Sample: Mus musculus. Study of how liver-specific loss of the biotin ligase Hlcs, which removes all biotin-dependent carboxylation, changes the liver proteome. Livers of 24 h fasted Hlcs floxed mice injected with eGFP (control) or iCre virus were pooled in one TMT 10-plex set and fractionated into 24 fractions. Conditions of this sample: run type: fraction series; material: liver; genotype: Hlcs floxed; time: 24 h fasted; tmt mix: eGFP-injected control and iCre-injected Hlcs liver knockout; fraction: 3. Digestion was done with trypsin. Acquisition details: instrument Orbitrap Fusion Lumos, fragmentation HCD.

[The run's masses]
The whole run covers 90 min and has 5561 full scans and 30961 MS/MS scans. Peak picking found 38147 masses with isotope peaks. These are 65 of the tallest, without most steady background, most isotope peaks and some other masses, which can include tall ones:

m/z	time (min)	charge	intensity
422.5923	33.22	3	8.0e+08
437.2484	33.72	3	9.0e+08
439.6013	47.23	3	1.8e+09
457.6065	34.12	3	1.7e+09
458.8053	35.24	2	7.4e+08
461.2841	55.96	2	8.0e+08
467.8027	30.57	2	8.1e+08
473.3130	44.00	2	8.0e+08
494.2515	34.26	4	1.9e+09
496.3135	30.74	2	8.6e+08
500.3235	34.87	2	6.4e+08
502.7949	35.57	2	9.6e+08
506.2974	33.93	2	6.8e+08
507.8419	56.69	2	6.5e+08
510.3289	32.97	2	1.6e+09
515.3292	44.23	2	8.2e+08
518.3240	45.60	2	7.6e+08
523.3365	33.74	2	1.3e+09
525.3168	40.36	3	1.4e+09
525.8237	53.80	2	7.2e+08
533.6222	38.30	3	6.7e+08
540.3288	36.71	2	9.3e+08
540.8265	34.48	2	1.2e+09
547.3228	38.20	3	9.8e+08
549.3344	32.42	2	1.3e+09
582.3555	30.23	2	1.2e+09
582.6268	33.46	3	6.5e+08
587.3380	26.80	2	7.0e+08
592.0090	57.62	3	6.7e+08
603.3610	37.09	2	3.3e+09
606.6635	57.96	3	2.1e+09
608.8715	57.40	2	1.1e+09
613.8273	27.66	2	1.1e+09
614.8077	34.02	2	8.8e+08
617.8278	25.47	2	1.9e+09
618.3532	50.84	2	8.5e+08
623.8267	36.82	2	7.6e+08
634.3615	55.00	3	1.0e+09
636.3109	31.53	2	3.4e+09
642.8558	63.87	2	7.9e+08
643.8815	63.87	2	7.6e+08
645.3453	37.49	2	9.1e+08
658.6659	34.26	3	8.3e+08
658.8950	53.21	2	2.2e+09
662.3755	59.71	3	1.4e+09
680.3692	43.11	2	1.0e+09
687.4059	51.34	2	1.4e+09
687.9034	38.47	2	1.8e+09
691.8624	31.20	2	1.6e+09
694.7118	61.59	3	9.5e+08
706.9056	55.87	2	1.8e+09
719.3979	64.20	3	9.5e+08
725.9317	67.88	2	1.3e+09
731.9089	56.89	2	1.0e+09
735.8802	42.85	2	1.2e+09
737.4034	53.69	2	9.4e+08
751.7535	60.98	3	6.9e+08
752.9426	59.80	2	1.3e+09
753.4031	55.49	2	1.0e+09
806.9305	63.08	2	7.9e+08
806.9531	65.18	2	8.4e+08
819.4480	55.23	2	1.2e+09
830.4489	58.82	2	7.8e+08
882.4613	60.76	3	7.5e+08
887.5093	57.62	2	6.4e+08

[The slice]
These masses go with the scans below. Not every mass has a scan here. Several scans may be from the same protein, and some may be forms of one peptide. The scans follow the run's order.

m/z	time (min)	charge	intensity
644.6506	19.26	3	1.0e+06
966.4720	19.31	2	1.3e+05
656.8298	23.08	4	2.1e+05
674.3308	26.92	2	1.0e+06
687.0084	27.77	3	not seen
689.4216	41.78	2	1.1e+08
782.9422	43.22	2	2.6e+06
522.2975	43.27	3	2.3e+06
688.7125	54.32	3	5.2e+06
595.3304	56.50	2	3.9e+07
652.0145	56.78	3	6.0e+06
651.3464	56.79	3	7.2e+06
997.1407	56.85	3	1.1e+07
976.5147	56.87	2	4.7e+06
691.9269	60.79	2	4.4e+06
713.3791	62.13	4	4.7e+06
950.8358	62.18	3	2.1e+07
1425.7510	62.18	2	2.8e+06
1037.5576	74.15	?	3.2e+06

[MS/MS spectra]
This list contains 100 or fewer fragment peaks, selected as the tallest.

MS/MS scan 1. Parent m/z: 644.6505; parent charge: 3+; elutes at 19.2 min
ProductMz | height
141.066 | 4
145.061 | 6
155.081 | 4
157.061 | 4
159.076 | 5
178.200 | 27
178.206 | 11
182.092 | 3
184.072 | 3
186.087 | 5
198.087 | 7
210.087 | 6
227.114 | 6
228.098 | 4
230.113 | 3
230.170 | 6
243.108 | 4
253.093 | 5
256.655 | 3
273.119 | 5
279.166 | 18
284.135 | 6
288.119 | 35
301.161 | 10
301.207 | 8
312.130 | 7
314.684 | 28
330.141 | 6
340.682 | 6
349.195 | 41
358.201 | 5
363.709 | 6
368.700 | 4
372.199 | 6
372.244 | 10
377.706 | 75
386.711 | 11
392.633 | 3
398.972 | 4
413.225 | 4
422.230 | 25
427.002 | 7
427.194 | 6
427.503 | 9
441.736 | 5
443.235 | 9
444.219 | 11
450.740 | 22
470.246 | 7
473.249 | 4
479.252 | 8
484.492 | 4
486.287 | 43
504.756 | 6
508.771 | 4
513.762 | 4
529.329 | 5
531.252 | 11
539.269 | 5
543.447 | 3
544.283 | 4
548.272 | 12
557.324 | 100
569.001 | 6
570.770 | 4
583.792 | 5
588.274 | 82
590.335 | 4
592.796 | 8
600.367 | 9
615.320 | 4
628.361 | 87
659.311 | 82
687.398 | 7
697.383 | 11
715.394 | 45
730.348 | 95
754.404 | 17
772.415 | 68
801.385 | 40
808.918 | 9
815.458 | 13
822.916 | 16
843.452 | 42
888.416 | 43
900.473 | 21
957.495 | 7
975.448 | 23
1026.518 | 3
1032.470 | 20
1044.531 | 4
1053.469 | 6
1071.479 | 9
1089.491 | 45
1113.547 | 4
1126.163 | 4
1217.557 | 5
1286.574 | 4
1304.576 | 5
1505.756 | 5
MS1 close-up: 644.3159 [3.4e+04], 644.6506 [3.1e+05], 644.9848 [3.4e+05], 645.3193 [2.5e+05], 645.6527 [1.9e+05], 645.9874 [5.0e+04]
ID: (+229.16)-AANAASGAGGSSAAAGSRPGD
Conf.: secure, 99%
Protein: Protein CDV3 (Cdv3, Q4VAA2)
Ions assigned: AS-H2O internal = 141.066; SG internal = 145.061; PG internal = 155.081; AS internal = 159.076; AN internal = 186.087; AAS internal = 230.113; intact tag = 230.170; GAGG internal = 243.108; SGAG internal = 273.119; y3 = 288.119; GSR internal = 301.161; b1 = 301.207; AGSR internal = 372.199; b2 = 372.244; y4-NH3 = 427.194; y4 = 444.219; b3 = 486.287; a4 = 529.329; y5 = 531.252; b4 = 557.324; y6 = 588.274; a5 = 600.367; b5 = 628.361; y7 = 659.311; a6 = 687.398; b6-H2O = 697.383; b6 = 715.394; y8 = 730.348; b7-H2O = 754.404; b7 = 772.415; y9 = 801.385; a8 = 815.458; b18(2+) = 822.916; b8 = 843.452; y10 = 888.416; b9 = 900.473; b10 = 957.495; y11 = 975.448; b11-H2O = 1026.518; y12 = 1032.470; b11 = 1044.531; y13-H2O = 1071.479; y13 = 1089.491; b12-H2O = 1113.547; y15 = 1217.557; y16-H2O = 1286.574; y16 = 1304.576

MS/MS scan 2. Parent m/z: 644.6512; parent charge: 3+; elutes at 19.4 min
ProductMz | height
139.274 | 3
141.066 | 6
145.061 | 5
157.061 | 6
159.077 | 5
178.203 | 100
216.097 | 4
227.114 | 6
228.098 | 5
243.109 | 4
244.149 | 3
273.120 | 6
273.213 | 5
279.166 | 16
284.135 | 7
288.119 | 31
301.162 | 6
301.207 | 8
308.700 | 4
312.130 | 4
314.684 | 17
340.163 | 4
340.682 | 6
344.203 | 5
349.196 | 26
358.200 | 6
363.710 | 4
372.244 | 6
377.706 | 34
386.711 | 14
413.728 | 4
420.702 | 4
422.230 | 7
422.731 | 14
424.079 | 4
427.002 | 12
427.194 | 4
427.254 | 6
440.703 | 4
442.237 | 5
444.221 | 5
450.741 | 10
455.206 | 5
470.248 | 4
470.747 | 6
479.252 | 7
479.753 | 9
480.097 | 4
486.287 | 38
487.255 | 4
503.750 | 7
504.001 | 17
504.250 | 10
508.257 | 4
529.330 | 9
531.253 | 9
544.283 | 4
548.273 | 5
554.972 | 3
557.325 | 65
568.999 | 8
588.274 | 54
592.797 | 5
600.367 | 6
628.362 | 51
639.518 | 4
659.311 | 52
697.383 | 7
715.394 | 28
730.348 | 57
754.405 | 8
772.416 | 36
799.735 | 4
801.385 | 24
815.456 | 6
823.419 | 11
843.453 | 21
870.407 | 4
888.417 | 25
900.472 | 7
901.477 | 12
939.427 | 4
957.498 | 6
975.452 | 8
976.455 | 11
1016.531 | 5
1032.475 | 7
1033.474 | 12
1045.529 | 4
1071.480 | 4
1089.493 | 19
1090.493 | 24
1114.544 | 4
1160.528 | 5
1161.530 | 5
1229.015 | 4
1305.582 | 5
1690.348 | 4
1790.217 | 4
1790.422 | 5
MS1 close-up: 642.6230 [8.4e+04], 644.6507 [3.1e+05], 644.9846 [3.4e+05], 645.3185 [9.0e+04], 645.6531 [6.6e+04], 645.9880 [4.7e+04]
The same precursor as scan 1 and at about the same time. The peaks in common include that scan's y6, y7, y8, y9, y10, y11, y12 and y13.
ID: (+229.16)-AANAASGAGGSSAAAGSRPGD
Conf.: secure, 99%
Protein: Protein CDV3 (Cdv3, Q4VAA2)
Ions assigned: AS-H2O internal = 141.066; SG internal = 145.061; AS internal = 159.077; ASG internal = 216.097; GAGG internal = 243.109; SGAG internal = 273.120; a1 = 273.213; y3 = 288.119; GSR internal = 301.162; b1 = 301.207; b2 = 372.244; y4-NH3 = 427.194; y4 = 444.221; b3 = 486.287; a4 = 529.330; y5 = 531.253; b4 = 557.325; y6 = 588.274; a5 = 600.367; b5 = 628.362; y7 = 659.311; b6-H2O = 697.383; b6 = 715.394; y8 = 730.348; b7-H2O = 754.405; b7 = 772.416; y9 = 801.385; a8 = 815.456; b8 = 843.453; y10-H2O = 870.407; y10 = 888.417; b9 = 900.472; b10 = 957.498; y11 = 975.452; y12 = 1032.475; y13-H2O = 1071.480; y13 = 1089.493; y13+i = 1090.493; b12-NH3 = 1114.544; y14 = 1160.528; y14+i = 1161.530

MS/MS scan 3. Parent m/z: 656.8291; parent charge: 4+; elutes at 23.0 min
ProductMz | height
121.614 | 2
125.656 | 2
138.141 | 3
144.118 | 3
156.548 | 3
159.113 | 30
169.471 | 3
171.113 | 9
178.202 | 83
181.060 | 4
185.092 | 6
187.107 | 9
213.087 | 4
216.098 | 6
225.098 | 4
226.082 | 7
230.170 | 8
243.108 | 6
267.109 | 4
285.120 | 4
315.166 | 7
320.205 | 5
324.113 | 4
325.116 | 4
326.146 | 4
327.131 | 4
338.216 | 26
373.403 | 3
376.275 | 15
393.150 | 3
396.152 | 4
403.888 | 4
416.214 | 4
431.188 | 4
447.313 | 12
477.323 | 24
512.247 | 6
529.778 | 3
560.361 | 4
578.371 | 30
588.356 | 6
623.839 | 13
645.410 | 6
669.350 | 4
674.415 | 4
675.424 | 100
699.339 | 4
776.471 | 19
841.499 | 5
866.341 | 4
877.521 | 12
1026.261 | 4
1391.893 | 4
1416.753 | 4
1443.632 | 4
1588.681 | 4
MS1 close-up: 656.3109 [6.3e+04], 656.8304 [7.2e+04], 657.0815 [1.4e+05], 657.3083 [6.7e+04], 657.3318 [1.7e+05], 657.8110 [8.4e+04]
ID: SVQTNSVQNQGSSSQNTTTPTTK(+229.16)
Conf.: probable, 90%
Protein: Inverted formin-2 (Inf2, Q0GNC1)
Ions assigned: a2 = 159.113; b2 = 187.107; TN internal = 216.098; intact tag = 230.170; QN internal = 243.108; b3 = 315.166; y4(2+) = 338.216; y1 = 376.275; b4 = 416.214; QTNS internal = 431.188; y2 = 477.323; b5-H2O = 512.247; y3-H2O = 560.361; y3 = 578.371; y4 = 675.424; y5 = 776.471; y6 = 877.521

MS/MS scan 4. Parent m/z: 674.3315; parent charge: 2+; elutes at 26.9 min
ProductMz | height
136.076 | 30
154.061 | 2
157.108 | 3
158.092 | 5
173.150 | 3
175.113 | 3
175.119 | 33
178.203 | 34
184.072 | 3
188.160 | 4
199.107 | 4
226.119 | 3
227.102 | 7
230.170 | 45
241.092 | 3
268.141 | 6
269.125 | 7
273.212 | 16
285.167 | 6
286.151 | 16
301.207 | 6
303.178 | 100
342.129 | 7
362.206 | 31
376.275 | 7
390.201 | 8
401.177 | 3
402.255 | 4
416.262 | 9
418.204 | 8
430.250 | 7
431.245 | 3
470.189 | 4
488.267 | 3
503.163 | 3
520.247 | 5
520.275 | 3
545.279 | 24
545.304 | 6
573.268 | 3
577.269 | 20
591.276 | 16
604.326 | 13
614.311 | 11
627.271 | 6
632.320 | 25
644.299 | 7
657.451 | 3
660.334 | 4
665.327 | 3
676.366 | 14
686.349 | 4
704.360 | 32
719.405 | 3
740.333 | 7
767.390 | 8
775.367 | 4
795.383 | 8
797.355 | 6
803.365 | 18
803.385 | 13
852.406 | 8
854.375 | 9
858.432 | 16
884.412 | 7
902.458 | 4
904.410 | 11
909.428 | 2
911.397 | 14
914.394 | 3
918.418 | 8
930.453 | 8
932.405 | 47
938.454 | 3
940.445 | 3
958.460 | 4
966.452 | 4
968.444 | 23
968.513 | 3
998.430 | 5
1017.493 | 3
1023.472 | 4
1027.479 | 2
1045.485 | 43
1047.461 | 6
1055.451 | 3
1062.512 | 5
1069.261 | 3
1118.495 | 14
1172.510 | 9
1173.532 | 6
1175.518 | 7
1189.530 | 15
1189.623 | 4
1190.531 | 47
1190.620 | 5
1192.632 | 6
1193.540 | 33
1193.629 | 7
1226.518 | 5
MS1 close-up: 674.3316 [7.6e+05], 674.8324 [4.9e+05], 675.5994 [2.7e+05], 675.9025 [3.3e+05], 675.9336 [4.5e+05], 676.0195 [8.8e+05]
ID: (+229.16)-AEDEEELQR
Conf.: secure, 99%
Protein: Inverted formin-2 (Inf2, Q0GNC1)
Ions assigned: y1-H2O = 157.108; y1-NH3 = 158.092; y1 = 175.119; intact tag = 230.170; a1 = 273.212; y2-H2O = 285.167; y2-NH3 = 286.151; b1 = 301.207; y2 = 303.178; a2 = 402.255; y3 = 416.262; b2 = 430.250; EDEE internal = 503.163; b3 = 545.279; y4 = 545.304; p-H2O(2+) = 665.327; a5 = 775.367; b5 = 803.365; y6 = 803.385; a6 = 904.410; b6-H2O = 914.394; y7 = 918.418; b6 = 932.405; a7 = 1017.493; b7-H2O = 1027.479; b7 = 1045.485; y8 = 1047.461

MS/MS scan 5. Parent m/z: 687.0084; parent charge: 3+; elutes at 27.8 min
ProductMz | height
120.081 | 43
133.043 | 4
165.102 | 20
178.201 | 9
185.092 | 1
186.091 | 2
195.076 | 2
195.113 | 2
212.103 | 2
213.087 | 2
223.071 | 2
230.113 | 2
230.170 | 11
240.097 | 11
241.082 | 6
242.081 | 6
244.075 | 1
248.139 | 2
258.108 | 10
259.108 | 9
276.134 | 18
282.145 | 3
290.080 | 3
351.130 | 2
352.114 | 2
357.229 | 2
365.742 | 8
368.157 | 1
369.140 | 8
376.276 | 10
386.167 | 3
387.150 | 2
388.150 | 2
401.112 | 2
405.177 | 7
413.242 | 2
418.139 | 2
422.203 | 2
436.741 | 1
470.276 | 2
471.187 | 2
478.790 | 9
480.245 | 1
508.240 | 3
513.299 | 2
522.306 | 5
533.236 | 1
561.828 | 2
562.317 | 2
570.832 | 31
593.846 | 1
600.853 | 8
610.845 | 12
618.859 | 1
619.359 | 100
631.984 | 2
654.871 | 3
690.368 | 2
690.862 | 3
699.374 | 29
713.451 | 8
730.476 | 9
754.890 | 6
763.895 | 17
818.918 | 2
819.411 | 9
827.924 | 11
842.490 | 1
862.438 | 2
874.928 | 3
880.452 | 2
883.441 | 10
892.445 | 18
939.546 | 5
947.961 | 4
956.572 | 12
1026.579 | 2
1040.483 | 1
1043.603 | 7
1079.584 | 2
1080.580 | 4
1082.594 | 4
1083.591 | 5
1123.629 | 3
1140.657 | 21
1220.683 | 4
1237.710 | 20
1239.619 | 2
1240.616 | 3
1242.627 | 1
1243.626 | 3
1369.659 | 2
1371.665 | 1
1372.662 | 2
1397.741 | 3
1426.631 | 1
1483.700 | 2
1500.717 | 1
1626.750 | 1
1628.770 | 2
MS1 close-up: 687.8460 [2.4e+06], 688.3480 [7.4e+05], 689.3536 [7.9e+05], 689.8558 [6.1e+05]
ID: FQEQEC(+57.02)PPSPEPTRK(+229.16)
Conf.: secure, 99%
Protein: Ras-related protein R-Ras2 (Rras2, P62071)
Ions assigned: Imm-F = 120.081; Imm-C(cam) = 133.043; PS internal = 185.092; PP internal = 195.113; QE-CO internal = 230.113; intact tag = 230.170; QE-H2O internal = 240.097; a2 = 248.139; QE internal = 258.108; b2-NH3 = 259.108; b2 = 276.134; PPS internal = 282.145; EC(+57.02) internal = 290.080; y4-NH3(2+) = 357.229; y4(2+) = 365.742; QEQ-H2O internal = 368.157; EQE-H2O internal = 369.140; y1 = 376.276; QEQ internal = 386.167; EQE internal = 387.150; b3-NH3 = 388.150; b3 = 405.177; QEC(+57.02) internal = 418.139; y6-NH3(2+) = 470.276; y6(2+) = 478.790; PPSPE internal = 508.240; y7-H2O(2+) = 513.299; y7(2+) = 522.306; b4 = 533.236; y8-H2O(2+) = 561.828; y8-NH3(2+) = 562.317; y8(2+) = 570.832; y9-NH3(2+) = 610.845; y9(2+) = 619.359; y10-H2O(2+) = 690.368; y10-NH3(2+) = 690.862; y10(2+) = 699.374; y4-NH3 = 713.451; y4 = 730.476; y11-H2O(2+) = 754.890; y11(2+) = 763.895; y12-H2O(2+) = 818.918; y12-NH3(2+) = 819.411; y12(2+) = 827.924; y5-NH3 = 842.490; y13-H2O(2+) = 883.441; y13(2+) = 892.445; y6-NH3 = 939.546; y14-NH3(2+) = 947.961; y6 = 956.572; y7-NH3 = 1026.579; y7 = 1043.603; y8-NH3 = 1123.629; y8 = 1140.657; y9-NH3 = 1220.683; y9 = 1237.710; y10 = 1397.741

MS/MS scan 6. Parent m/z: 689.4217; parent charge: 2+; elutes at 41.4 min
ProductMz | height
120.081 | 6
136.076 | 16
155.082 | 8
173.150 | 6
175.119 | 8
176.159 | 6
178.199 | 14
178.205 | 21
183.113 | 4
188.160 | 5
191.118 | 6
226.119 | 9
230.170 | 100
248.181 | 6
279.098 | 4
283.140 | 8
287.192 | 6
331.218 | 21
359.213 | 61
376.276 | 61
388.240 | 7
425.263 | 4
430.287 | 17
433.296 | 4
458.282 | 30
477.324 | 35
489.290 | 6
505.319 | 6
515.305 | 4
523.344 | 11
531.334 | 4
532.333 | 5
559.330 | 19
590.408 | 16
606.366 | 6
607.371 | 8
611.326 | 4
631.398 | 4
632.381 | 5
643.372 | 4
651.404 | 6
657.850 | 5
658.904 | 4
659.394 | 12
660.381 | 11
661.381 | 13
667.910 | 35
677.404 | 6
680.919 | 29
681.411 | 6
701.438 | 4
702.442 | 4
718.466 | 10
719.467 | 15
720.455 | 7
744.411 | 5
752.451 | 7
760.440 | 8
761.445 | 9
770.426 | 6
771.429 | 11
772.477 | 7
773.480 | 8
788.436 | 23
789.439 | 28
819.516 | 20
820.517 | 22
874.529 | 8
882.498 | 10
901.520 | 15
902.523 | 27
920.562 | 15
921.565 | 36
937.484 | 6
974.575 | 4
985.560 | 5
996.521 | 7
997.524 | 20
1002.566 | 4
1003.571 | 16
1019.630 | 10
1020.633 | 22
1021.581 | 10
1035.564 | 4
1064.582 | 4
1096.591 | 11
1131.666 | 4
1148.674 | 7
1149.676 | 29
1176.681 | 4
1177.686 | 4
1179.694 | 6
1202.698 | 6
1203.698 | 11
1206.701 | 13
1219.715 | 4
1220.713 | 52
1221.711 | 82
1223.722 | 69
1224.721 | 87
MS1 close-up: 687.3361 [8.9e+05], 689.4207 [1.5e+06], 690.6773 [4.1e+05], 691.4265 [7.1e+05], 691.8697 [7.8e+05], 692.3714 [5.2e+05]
ID: (+229.16)-EVTTQLTK(+229.16)
Conf.: secure, 99%
Protein: Protein tweety homolog 2 (Ttyh2, Q3TH73)
Ions assigned: intact tag = 230.170; a1 = 331.218; b1 = 359.213; y1 = 376.276; a2 = 430.287; b2 = 458.282; y2 = 477.324; a3 = 531.334; b3 = 559.330; y3 = 590.408; a4 = 632.381; b4 = 660.381; y4-NH3 = 701.438; y4 = 718.466; a5 = 760.440; b5-H2O = 770.426; b5 = 788.436; y5 = 819.516; y5+i = 820.517; b6 = 901.520; y6 = 920.562; a7 = 974.575; b7 = 1002.566; y7 = 1019.630
Another precursor seems to contribute: (+229.16)-GTTAVLTEK(+229.16), charge 2, m/z 689.42; its peaks: b2 = 388.240; b3 = 489.290; y2 = 505.319; y3 = 606.366; b5 = 659.394; b6 = 772.477

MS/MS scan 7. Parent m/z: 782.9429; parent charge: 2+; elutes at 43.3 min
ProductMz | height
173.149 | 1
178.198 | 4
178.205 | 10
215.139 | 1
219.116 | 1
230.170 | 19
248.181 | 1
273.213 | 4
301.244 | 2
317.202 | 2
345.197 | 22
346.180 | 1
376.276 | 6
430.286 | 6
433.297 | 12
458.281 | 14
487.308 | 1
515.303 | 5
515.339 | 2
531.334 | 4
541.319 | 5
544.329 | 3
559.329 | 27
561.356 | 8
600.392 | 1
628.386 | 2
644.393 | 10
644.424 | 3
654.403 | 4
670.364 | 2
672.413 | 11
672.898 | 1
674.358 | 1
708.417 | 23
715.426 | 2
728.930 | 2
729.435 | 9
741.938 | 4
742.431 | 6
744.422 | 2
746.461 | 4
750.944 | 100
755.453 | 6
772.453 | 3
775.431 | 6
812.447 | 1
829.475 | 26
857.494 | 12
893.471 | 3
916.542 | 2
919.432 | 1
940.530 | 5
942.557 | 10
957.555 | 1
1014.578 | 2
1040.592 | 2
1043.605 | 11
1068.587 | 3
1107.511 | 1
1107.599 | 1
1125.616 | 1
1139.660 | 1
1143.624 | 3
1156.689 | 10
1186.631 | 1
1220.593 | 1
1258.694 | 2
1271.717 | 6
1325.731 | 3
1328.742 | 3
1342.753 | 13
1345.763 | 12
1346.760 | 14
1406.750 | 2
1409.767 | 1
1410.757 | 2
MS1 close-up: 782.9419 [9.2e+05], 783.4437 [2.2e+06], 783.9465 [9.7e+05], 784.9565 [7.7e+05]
ID: (+229.16)-DLTIGQM(+15.99)QGK(+229.16)
Conf.: secure, 99%
Protein: Protein phosphatase methylesterase 1 (Ppme1, Q8BVQ5)
Ions assigned: intact tag = 230.170; a1 = 317.202; b1 = 345.197; y1 = 376.276; a2 = 430.286; y2 = 433.297; b2 = 458.281; a3 = 531.334; b3-H2O = 541.319; y3-NH3 = 544.329; b3 = 559.329; y3 = 561.356; y4-CH4SO = 644.393; b4-H2O = 654.403; b4 = 672.413; b5 = 729.435; p-CH4SO(2+) = 750.944; y5-CH4SO = 772.453; y6-CH4SO = 829.475; b6 = 857.494; y6 = 893.471; b7-CH4SO = 940.530; y7-CH4SO = 942.557; y8-CH4SO = 1043.605; b8-CH4SO = 1068.587; y8 = 1107.599; b9-CH4SO = 1125.616; y9-CH4SO = 1156.689

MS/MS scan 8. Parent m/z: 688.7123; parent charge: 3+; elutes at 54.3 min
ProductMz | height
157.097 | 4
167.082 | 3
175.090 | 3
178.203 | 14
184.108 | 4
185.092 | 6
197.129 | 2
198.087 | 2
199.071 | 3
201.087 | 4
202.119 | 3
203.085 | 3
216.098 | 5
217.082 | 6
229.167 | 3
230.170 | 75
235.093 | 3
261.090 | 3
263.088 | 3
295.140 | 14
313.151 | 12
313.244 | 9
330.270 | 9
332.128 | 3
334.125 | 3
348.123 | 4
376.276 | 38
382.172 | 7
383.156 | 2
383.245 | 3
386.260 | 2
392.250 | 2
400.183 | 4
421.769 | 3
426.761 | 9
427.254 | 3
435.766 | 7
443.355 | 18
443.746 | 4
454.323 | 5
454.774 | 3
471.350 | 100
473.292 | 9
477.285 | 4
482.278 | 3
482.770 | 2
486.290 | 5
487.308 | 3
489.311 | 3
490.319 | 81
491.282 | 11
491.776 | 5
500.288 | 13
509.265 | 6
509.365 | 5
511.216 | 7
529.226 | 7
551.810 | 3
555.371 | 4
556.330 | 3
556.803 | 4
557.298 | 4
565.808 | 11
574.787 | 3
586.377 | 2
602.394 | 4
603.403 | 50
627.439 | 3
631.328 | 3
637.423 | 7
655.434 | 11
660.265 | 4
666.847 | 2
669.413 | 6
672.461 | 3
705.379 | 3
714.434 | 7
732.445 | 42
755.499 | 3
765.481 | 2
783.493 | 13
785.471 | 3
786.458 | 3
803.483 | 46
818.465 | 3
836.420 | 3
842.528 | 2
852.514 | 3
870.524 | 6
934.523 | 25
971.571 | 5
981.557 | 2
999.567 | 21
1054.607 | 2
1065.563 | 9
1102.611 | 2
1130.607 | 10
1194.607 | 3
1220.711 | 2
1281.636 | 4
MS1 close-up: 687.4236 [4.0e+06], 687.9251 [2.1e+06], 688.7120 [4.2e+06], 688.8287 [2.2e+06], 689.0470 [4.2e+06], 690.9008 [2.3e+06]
ID: K(+229.16)LPSQSEMMAEINK(+229.16)
Conf.: favoured, 75%
Competing matches: (+229.16)-KLPSQSEMMAEINK(+229.16) [outside chance, 20%]
Protein: Flavin-containing monooxygenase 5 (Fmo5, P97872)
Ions assigned under the best match: PS-CO internal = 157.097; PS-H2O internal = 167.082; MA-CO internal = 175.090; PS internal = 185.092; SQ-H2O internal = 198.087; SE-H2O internal = 199.071; AE internal = 201.087; MA internal = 203.085; SQ internal = 216.098; SE internal = 217.082; intact tag = 230.170; MM-CO internal = 235.093; EM internal = 261.090; MM internal = 263.088; PSQ-H2O internal = 295.140; PSQ internal = 313.151; a1 = 330.270; MAE internal = 332.128; MMA internal = 334.125; SEM internal = 348.123; y1 = 376.276; b5-H2O(2+) = 383.245; b5(2+) = 392.250; PSQS internal = 400.183; b6-H2O(2+) = 426.761; b6-NH3(2+) = 427.254; b6(2+) = 435.766; a2 = 443.355; b2-NH3 = 454.323; b2 = 471.350; y2-NH3 = 473.292; y2 = 490.319; b7-H2O(2+) = 491.282; b7-NH3(2+) = 491.776; b7(2+) = 500.288; PSQSE internal = 529.226; b8-H2O(2+) = 556.803; b8-NH3(2+) = 557.298; b8(2+) = 565.808; y3-NH3 = 586.377; y3 = 603.403; a4 = 627.439; b9(2+) = 631.328; b4-H2O = 637.423; b4 = 655.434; PSQSEM internal = 660.265; b10(2+) = 666.847; y4-H2O = 714.434; y4 = 732.445; a5 = 755.499; b5-H2O = 765.481; b5 = 783.493; y5-H2O = 785.471; y5-NH3 = 786.458; y5 = 803.483; b13-NH3(2+) = 836.420; a6 = 842.528; b6-H2O = 852.514; b6 = 870.524; y6 = 934.523; a7 = 971.571; b7-H2O = 981.557; b7 = 999.567; y7 = 1065.563; a8 = 1102.611; b8 = 1130.607; y8 = 1194.607; y9 = 1281.636

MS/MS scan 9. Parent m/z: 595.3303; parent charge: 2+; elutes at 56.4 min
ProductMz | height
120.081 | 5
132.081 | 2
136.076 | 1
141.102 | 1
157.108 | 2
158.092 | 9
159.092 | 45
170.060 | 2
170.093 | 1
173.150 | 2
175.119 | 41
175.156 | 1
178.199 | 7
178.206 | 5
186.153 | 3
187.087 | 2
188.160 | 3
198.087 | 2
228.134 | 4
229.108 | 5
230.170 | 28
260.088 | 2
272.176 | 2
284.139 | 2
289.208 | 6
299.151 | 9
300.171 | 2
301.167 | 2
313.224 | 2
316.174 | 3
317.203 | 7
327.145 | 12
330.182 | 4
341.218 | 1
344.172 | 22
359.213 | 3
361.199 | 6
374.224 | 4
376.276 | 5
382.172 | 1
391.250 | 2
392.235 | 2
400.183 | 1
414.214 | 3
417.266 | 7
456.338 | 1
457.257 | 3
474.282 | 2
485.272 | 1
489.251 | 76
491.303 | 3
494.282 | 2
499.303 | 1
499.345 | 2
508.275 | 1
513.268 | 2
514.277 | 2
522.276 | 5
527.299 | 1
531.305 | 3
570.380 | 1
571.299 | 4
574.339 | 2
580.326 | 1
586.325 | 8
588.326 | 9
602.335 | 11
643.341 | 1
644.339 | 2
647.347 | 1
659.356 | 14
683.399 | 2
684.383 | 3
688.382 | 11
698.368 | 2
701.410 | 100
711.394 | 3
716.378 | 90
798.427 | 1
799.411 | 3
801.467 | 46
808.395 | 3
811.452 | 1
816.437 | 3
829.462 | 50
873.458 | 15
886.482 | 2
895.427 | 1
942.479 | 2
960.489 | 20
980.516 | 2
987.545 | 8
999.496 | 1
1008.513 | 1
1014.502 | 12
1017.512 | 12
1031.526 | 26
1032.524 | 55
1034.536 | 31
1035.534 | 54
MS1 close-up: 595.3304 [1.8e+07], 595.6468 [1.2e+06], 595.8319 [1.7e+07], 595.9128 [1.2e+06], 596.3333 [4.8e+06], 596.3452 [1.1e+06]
ID: (+229.16)-SGDIGGLWR
Conf.: secure, 99%
Protein: Flavin-containing monooxygenase 5 (Fmo5, P97872)
Ions assigned: y1-H2O = 157.108; y1-NH3 = 158.092; Imm-W = 159.092; y1 = 175.119; IGG internal = 228.134; intact tag = 230.170; LW-CO internal = 272.176; a1 = 289.208; LW internal = 300.171; b1 = 317.203; IGGL internal = 341.218; y2-NH3 = 344.172; y2 = 361.199; b2 = 374.224; GGLW internal = 414.214; y3-NH3 = 457.257; y3 = 474.282; b3 = 489.251; y4-NH3 = 514.277; y4 = 531.305; y5-NH3 = 571.299; a4 = 574.339; p-H2O(2+) = 586.325; y5 = 588.326; b4 = 602.335; b5 = 659.356; y6-NH3 = 684.383; a6 = 688.382; b6-H2O = 698.368; y6 = 701.410; b6 = 716.378; y7-H2O = 798.427; y7-NH3 = 799.411; a7 = 801.467; b7-H2O = 811.452; y7 = 816.437; b7 = 829.462; y8 = 873.458

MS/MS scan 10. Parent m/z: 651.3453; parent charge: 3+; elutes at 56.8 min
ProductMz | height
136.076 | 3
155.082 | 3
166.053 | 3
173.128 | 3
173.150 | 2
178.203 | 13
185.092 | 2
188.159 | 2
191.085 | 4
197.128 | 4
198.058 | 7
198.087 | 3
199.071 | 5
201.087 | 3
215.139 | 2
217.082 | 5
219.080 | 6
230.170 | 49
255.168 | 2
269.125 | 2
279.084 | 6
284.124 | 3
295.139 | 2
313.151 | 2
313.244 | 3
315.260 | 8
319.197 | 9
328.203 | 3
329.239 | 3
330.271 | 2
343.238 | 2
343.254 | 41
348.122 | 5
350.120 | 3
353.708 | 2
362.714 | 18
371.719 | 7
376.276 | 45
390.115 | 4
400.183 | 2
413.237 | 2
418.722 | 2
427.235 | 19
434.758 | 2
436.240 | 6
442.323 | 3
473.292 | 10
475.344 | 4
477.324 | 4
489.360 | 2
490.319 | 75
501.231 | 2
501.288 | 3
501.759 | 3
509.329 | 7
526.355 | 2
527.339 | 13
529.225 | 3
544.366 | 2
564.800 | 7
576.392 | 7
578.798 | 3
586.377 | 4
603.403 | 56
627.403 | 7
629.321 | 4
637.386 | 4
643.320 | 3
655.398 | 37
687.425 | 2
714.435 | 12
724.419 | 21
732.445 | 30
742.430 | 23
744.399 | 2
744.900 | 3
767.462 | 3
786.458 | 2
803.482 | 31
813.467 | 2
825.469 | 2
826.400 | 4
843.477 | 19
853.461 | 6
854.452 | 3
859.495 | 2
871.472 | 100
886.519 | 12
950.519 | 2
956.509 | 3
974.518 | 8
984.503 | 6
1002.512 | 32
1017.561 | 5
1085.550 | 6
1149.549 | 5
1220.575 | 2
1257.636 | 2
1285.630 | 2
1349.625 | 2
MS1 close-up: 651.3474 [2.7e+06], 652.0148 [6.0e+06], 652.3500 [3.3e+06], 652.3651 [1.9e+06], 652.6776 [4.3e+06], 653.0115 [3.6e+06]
ID: (+229.16)-LPSQSEMM(+15.99)AEINK(+229.16)
Conf.: secure, 99%
Protein: Flavin-containing monooxygenase 5 (Fmo5, P97872)
Ions assigned: PS internal = 185.092; M(+15.99)A-CO internal = 191.085; SE-H2O internal = 199.071; AE internal = 201.087; SE internal = 217.082; M(+15.99)A internal = 219.080; intact tag = 230.170; MM(+15.99) internal = 279.084; PSQ-H2O internal = 295.139; PSQ internal = 313.151; a1 = 315.260; b1 = 343.254; SEM internal = 348.122; MM(+15.99)A internal = 350.120; y1 = 376.276; PSQS internal = 400.183; y2-NH3 = 473.292; y2 = 490.319; b3-H2O = 509.329; b3 = 527.339; PSQSE internal = 529.225; y3-NH3 = 586.377; y3 = 603.403; a4 = 627.403; b4-H2O = 637.386; b4 = 655.398; y4-H2O = 714.435; b5-H2O = 724.419; y4 = 732.445; b5 = 742.430; y5-NH3 = 786.458; y5 = 803.482; a6 = 843.477; b6-H2O = 853.461; b6-NH3 = 854.452; b6 = 871.472; y6-CH4SO = 886.519; y6 = 950.519; a7 = 974.518; b7-H2O = 984.503; b7 = 1002.512; y7-CH4SO = 1017.561; b8-CH4SO = 1085.550; b8 = 1149.549; b9 = 1220.575; b10-CH4SO = 1285.630; b10 = 1349.625

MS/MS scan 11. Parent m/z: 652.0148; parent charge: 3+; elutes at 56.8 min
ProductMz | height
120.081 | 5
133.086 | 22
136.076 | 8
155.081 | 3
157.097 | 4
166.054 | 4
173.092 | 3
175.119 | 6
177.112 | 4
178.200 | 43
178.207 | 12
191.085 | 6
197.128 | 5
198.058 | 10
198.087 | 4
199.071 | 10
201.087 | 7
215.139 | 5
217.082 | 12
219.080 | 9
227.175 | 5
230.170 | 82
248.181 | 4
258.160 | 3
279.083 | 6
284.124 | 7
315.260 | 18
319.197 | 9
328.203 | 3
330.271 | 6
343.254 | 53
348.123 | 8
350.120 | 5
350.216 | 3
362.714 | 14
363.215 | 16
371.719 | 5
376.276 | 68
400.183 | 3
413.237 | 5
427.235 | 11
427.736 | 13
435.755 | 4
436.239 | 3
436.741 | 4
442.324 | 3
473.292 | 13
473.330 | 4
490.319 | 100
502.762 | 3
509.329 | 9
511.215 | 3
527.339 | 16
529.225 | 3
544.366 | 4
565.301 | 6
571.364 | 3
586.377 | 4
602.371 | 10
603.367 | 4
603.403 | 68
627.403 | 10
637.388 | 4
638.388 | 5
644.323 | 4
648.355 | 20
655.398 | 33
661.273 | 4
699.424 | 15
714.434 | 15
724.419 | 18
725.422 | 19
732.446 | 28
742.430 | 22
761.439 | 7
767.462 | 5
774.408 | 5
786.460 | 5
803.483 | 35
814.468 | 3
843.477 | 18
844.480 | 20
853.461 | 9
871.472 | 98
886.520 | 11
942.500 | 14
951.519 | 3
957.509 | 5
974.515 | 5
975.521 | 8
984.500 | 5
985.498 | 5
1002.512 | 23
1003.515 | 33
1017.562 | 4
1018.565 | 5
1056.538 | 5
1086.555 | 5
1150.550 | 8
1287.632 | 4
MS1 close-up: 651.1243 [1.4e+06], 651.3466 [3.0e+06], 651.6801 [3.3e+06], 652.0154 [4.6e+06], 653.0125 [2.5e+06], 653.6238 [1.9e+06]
ID: (+229.16)-LPSQSEMM(+15.99)AEINK(+229.16) via the M+2 peak
Conf.: secure, 98%
Protein: Flavin-containing monooxygenase 5 (Fmo5, P97872)
Ions assigned: AE-CO internal = 173.092; M(+15.99)A-CO internal = 191.085; SE-H2O internal = 199.071; AE internal = 201.087; SE internal = 217.082; M(+15.99)A internal = 219.080; intact tag = 230.170; MM(+15.99) internal = 279.083; a1 = 315.260; b1 = 343.254; SEM internal = 348.123; MM(+15.99)A internal = 350.120; y1 = 376.276; PSQS internal = 400.183; y2-NH3 = 473.292; y2 = 490.319; b3-H2O = 509.329; b3 = 527.339; PSQSE internal = 529.225; y3-NH3 = 586.377; y3 = 603.403; a4 = 627.403; b4-H2O = 637.388; b4-H2O+i = 638.388; b4 = 655.398; y4-H2O = 714.434; b5-H2O = 724.419; b5-H2O+i = 725.422; y4 = 732.446; b5 = 742.430; y5-NH3 = 786.460; y5 = 803.483; a6 = 843.477; a6+i = 844.480; b6-H2O = 853.461; b6 = 871.472; y6-CH4SO = 886.520; a7 = 974.515; a7+i = 975.521; b7-H2O = 984.500; b7-H2O+i = 985.498; b7 = 1002.512; b7+i = 1003.515; y7-CH4SO = 1017.562; y7-CH4SO+i = 1018.565

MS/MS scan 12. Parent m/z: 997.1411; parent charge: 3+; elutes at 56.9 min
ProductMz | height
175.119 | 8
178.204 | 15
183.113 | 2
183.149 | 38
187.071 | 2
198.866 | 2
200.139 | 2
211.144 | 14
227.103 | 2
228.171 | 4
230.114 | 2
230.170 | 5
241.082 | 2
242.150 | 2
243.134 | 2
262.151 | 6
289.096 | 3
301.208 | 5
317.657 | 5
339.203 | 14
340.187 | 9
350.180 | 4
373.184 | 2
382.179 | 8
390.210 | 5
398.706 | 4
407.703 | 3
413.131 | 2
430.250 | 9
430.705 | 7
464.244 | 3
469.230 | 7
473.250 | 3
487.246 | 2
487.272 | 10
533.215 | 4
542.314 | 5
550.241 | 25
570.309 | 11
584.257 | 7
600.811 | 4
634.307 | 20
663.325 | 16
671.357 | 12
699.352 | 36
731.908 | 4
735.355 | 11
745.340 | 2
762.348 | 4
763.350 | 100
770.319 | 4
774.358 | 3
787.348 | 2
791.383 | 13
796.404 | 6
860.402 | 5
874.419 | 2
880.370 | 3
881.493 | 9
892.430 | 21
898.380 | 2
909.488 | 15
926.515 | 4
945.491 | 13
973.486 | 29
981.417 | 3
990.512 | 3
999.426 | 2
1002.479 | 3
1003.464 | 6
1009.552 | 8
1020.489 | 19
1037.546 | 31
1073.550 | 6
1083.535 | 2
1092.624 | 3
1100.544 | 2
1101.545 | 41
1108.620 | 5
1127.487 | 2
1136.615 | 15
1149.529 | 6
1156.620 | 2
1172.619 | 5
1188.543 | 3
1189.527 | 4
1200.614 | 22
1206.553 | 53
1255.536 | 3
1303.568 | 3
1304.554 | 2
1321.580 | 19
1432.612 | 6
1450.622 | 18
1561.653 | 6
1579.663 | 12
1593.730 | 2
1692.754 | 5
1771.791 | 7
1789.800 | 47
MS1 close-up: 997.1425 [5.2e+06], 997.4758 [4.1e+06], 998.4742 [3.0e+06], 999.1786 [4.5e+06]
ID: (+229.16)-AEGM(+15.99)EPIQVPLEEDGEQTQIC(+57.02)QSR
Conf.: secure, 99%
Protein: Molybdenum cofactor sulfurase (Mocos, Q14CH1)
Ions assigned: y1 = 175.119; PI-CO internal = 183.149; EG internal = 187.071; PI internal = 211.144; EP internal = 227.103; QT internal = 230.114; intact tag = 230.170; IQ internal = 242.150; LE internal = 243.134; y2 = 262.151; C(+57.02)Q internal = 289.096; b1 = 301.208; PIQ internal = 339.203; EPI internal = 340.187; y3-NH3 = 373.184; y3 = 390.210; b2 = 430.250; PLEE internal = 469.230; b3 = 487.272; y4-NH3 = 533.215; y4 = 550.241; b4-CH4SO = 570.309; PLEED internal = 584.257; b4 = 634.307; y5 = 663.325; b5-CH4SO = 699.352; a5 = 735.355; b5-H2O = 745.340; b5 = 763.350; y6-NH3 = 774.358; y6 = 791.383; b6-CH4SO = 796.404; b6 = 860.402; y7-H2O = 874.419; y7 = 892.430; b7-CH4SO = 909.488; a7 = 945.491; b7 = 973.486; y8-H2O = 1002.479; y8-NH3 = 1003.464; y8 = 1020.489; b8-CH4SO = 1037.546; a8 = 1073.550; b8-H2O = 1083.535; b8 = 1101.545; b9-CH4SO = 1136.615; y9 = 1149.529; a9 = 1172.619; y10-H2O = 1188.543; y10-NH3 = 1189.527; b9 = 1200.614; y10 = 1206.553; y11-H2O = 1303.568; y11-NH3 = 1304.554; y11 = 1321.580; y12-H2O = 1432.612; y12 = 1450.622; y13-H2O = 1561.653; y13 = 1579.663; y14 = 1692.754; y15-H2O = 1771.791; y15 = 1789.800

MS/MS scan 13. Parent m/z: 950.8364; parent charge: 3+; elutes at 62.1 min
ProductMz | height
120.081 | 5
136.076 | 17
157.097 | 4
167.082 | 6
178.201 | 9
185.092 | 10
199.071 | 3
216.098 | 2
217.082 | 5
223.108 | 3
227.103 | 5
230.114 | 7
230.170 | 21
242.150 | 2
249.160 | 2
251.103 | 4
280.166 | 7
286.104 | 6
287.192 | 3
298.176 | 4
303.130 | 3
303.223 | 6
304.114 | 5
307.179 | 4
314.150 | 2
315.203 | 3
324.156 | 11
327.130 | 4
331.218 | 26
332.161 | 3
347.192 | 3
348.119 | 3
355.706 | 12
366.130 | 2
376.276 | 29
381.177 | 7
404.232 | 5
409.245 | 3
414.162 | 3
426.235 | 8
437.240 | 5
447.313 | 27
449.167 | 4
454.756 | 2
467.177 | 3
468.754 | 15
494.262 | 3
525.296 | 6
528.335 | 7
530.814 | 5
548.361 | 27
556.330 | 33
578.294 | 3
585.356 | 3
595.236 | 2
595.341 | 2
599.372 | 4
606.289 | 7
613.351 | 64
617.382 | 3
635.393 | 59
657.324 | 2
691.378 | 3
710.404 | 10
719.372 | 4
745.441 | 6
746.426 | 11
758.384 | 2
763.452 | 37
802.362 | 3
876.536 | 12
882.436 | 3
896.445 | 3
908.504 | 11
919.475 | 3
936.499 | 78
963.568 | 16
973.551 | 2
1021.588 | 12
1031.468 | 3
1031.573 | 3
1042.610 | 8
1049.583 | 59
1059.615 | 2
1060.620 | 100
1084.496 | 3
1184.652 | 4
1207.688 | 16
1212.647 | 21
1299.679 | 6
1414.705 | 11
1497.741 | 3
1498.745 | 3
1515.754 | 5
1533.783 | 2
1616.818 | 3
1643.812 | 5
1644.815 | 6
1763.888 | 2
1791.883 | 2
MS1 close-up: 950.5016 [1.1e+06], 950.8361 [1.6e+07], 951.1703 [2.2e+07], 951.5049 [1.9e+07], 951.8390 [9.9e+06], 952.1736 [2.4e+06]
ID: (+229.16)-TPQGPPEIYSDTQFPSLQSTAK(+229.16)
Conf.: secure, 99%
Protein: Protein CDV3 (Cdv3, Q4VAA2)
Ions assigned: Imm-F = 120.081; Imm-Y = 136.076; PS-CO internal = 157.097; PS-H2O internal = 167.082; PS internal = 185.092; DT-H2O internal = 199.071; QS internal = 216.098; DT internal = 217.082; YS-CO internal = 223.108; PE internal = 227.103; TQ internal = 230.114; intact tag = 230.170; LQ internal = 242.150; YS internal = 251.103; PSL-H2O internal = 280.166; SDT-H2O internal = 286.104; PSL internal = 298.176; a1 = 303.223; SDT internal = 304.114; FPS-H2O internal = 314.150; PPE internal = 324.156; b1 = 331.218; FPS internal = 332.161; YSD-H2O internal = 348.119; YSD internal = 366.130; y1 = 376.276; GPPE internal = 381.177; PSLQ internal = 426.235; PPEI internal = 437.240; y2 = 447.313; YSDT internal = 467.177; a3 = 528.335; y8(2+) = 530.814; y3 = 548.361; b3 = 556.330; a4 = 585.356; b4-H2O = 595.341; PQGPPE internal = 606.289; b4 = 613.351; y4-H2O = 617.382; y4 = 635.393; b5 = 710.404; y5-H2O = 745.441; y5-NH3 = 746.426; y5 = 763.452; y6 = 876.536; a7 = 908.504; b7-NH3 = 919.475; b7 = 936.499; y7 = 963.568; a8 = 1021.588; b8-H2O = 1031.573; y8-H2O = 1042.610; b8 = 1049.583; y8 = 1060.620; a9 = 1184.652; y9 = 1207.688; b9 = 1212.647; b10 = 1299.679; b11 = 1414.705; b12-H2O = 1497.741; b12-H2O+i = 1498.745; b12 = 1515.754; b13 = 1643.812; b13+i = 1644.815

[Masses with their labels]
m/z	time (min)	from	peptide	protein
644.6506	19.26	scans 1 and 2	(+229.16)-AANAASGAGGSSAAAGSRPGD	Cdv3
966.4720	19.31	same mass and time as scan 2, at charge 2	(+229.16)-AANAASGAGGSSAAAGSRPGD	Cdv3
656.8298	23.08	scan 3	SVQTNSVQNQGSSSQNTTTPTTK(+229.16)	Inf2
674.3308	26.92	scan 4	(+229.16)-AEDEEELQR	Inf2
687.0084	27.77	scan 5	FQEQEC(+57.02)PPSPEPTRK(+229.16)	Rras2
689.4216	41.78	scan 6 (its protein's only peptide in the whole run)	(+229.16)-EVTTQLTK(+229.16)	Ttyh2 (rests on one peptide)
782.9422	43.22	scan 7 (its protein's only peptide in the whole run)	(+229.16)-DLTIGQM(+15.99)QGK(+229.16)	Ppme1 (rests on one peptide)
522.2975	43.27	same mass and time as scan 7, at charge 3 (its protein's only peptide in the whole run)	(+229.16)-DLTIGQM(+15.99)QGK(+229.16)	Ppme1 (rests on one peptide)
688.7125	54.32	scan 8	K(+229.16)LPSQSEMMAEINK(+229.16) (site uncertain)	Fmo5
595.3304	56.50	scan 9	(+229.16)-SGDIGGLWR	Fmo5
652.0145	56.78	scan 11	(+229.16)-LPSQSEMM(+15.99)AEINK(+229.16) via the M+2 peak	Fmo5
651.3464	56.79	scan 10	(+229.16)-LPSQSEMM(+15.99)AEINK(+229.16)	Fmo5
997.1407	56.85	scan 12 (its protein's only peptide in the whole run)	(+229.16)-AEGM(+15.99)EPIQVPLEEDGEQTQIC(+57.02)QSR	Mocos (rests on one peptide)
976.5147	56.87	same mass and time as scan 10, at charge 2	(+229.16)-LPSQSEMM(+15.99)AEINK(+229.16)	Fmo5
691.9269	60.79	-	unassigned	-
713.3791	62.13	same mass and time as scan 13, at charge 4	(+229.16)-TPQGPPEIYSDTQFPSLQSTAK(+229.16)	Cdv3
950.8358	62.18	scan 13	(+229.16)-TPQGPPEIYSDTQFPSLQSTAK(+229.16)	Cdv3
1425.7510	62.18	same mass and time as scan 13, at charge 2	(+229.16)-TPQGPPEIYSDTQFPSLQSTAK(+229.16)	Cdv3
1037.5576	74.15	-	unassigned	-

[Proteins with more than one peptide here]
- Scans 1, 2 and 13: 2 peptides of Protein CDV3 (Cdv3, Q4VAA2). These scans cover residues 28-48 and 205-226 of its 281 residues.
- Scans 3 and 4: 2 peptides of Inverted formin-2 (Inf2, Q0GNC1). These scans cover residues 253-261 and 359-381 of its 1273 residues.
- Scans 8, 9, 10 and 11: 3 peptides of Flavin-containing monooxygenase 5 (Fmo5, P97872). These scans cover residues 35-43 and 398-411 of its 533 residues.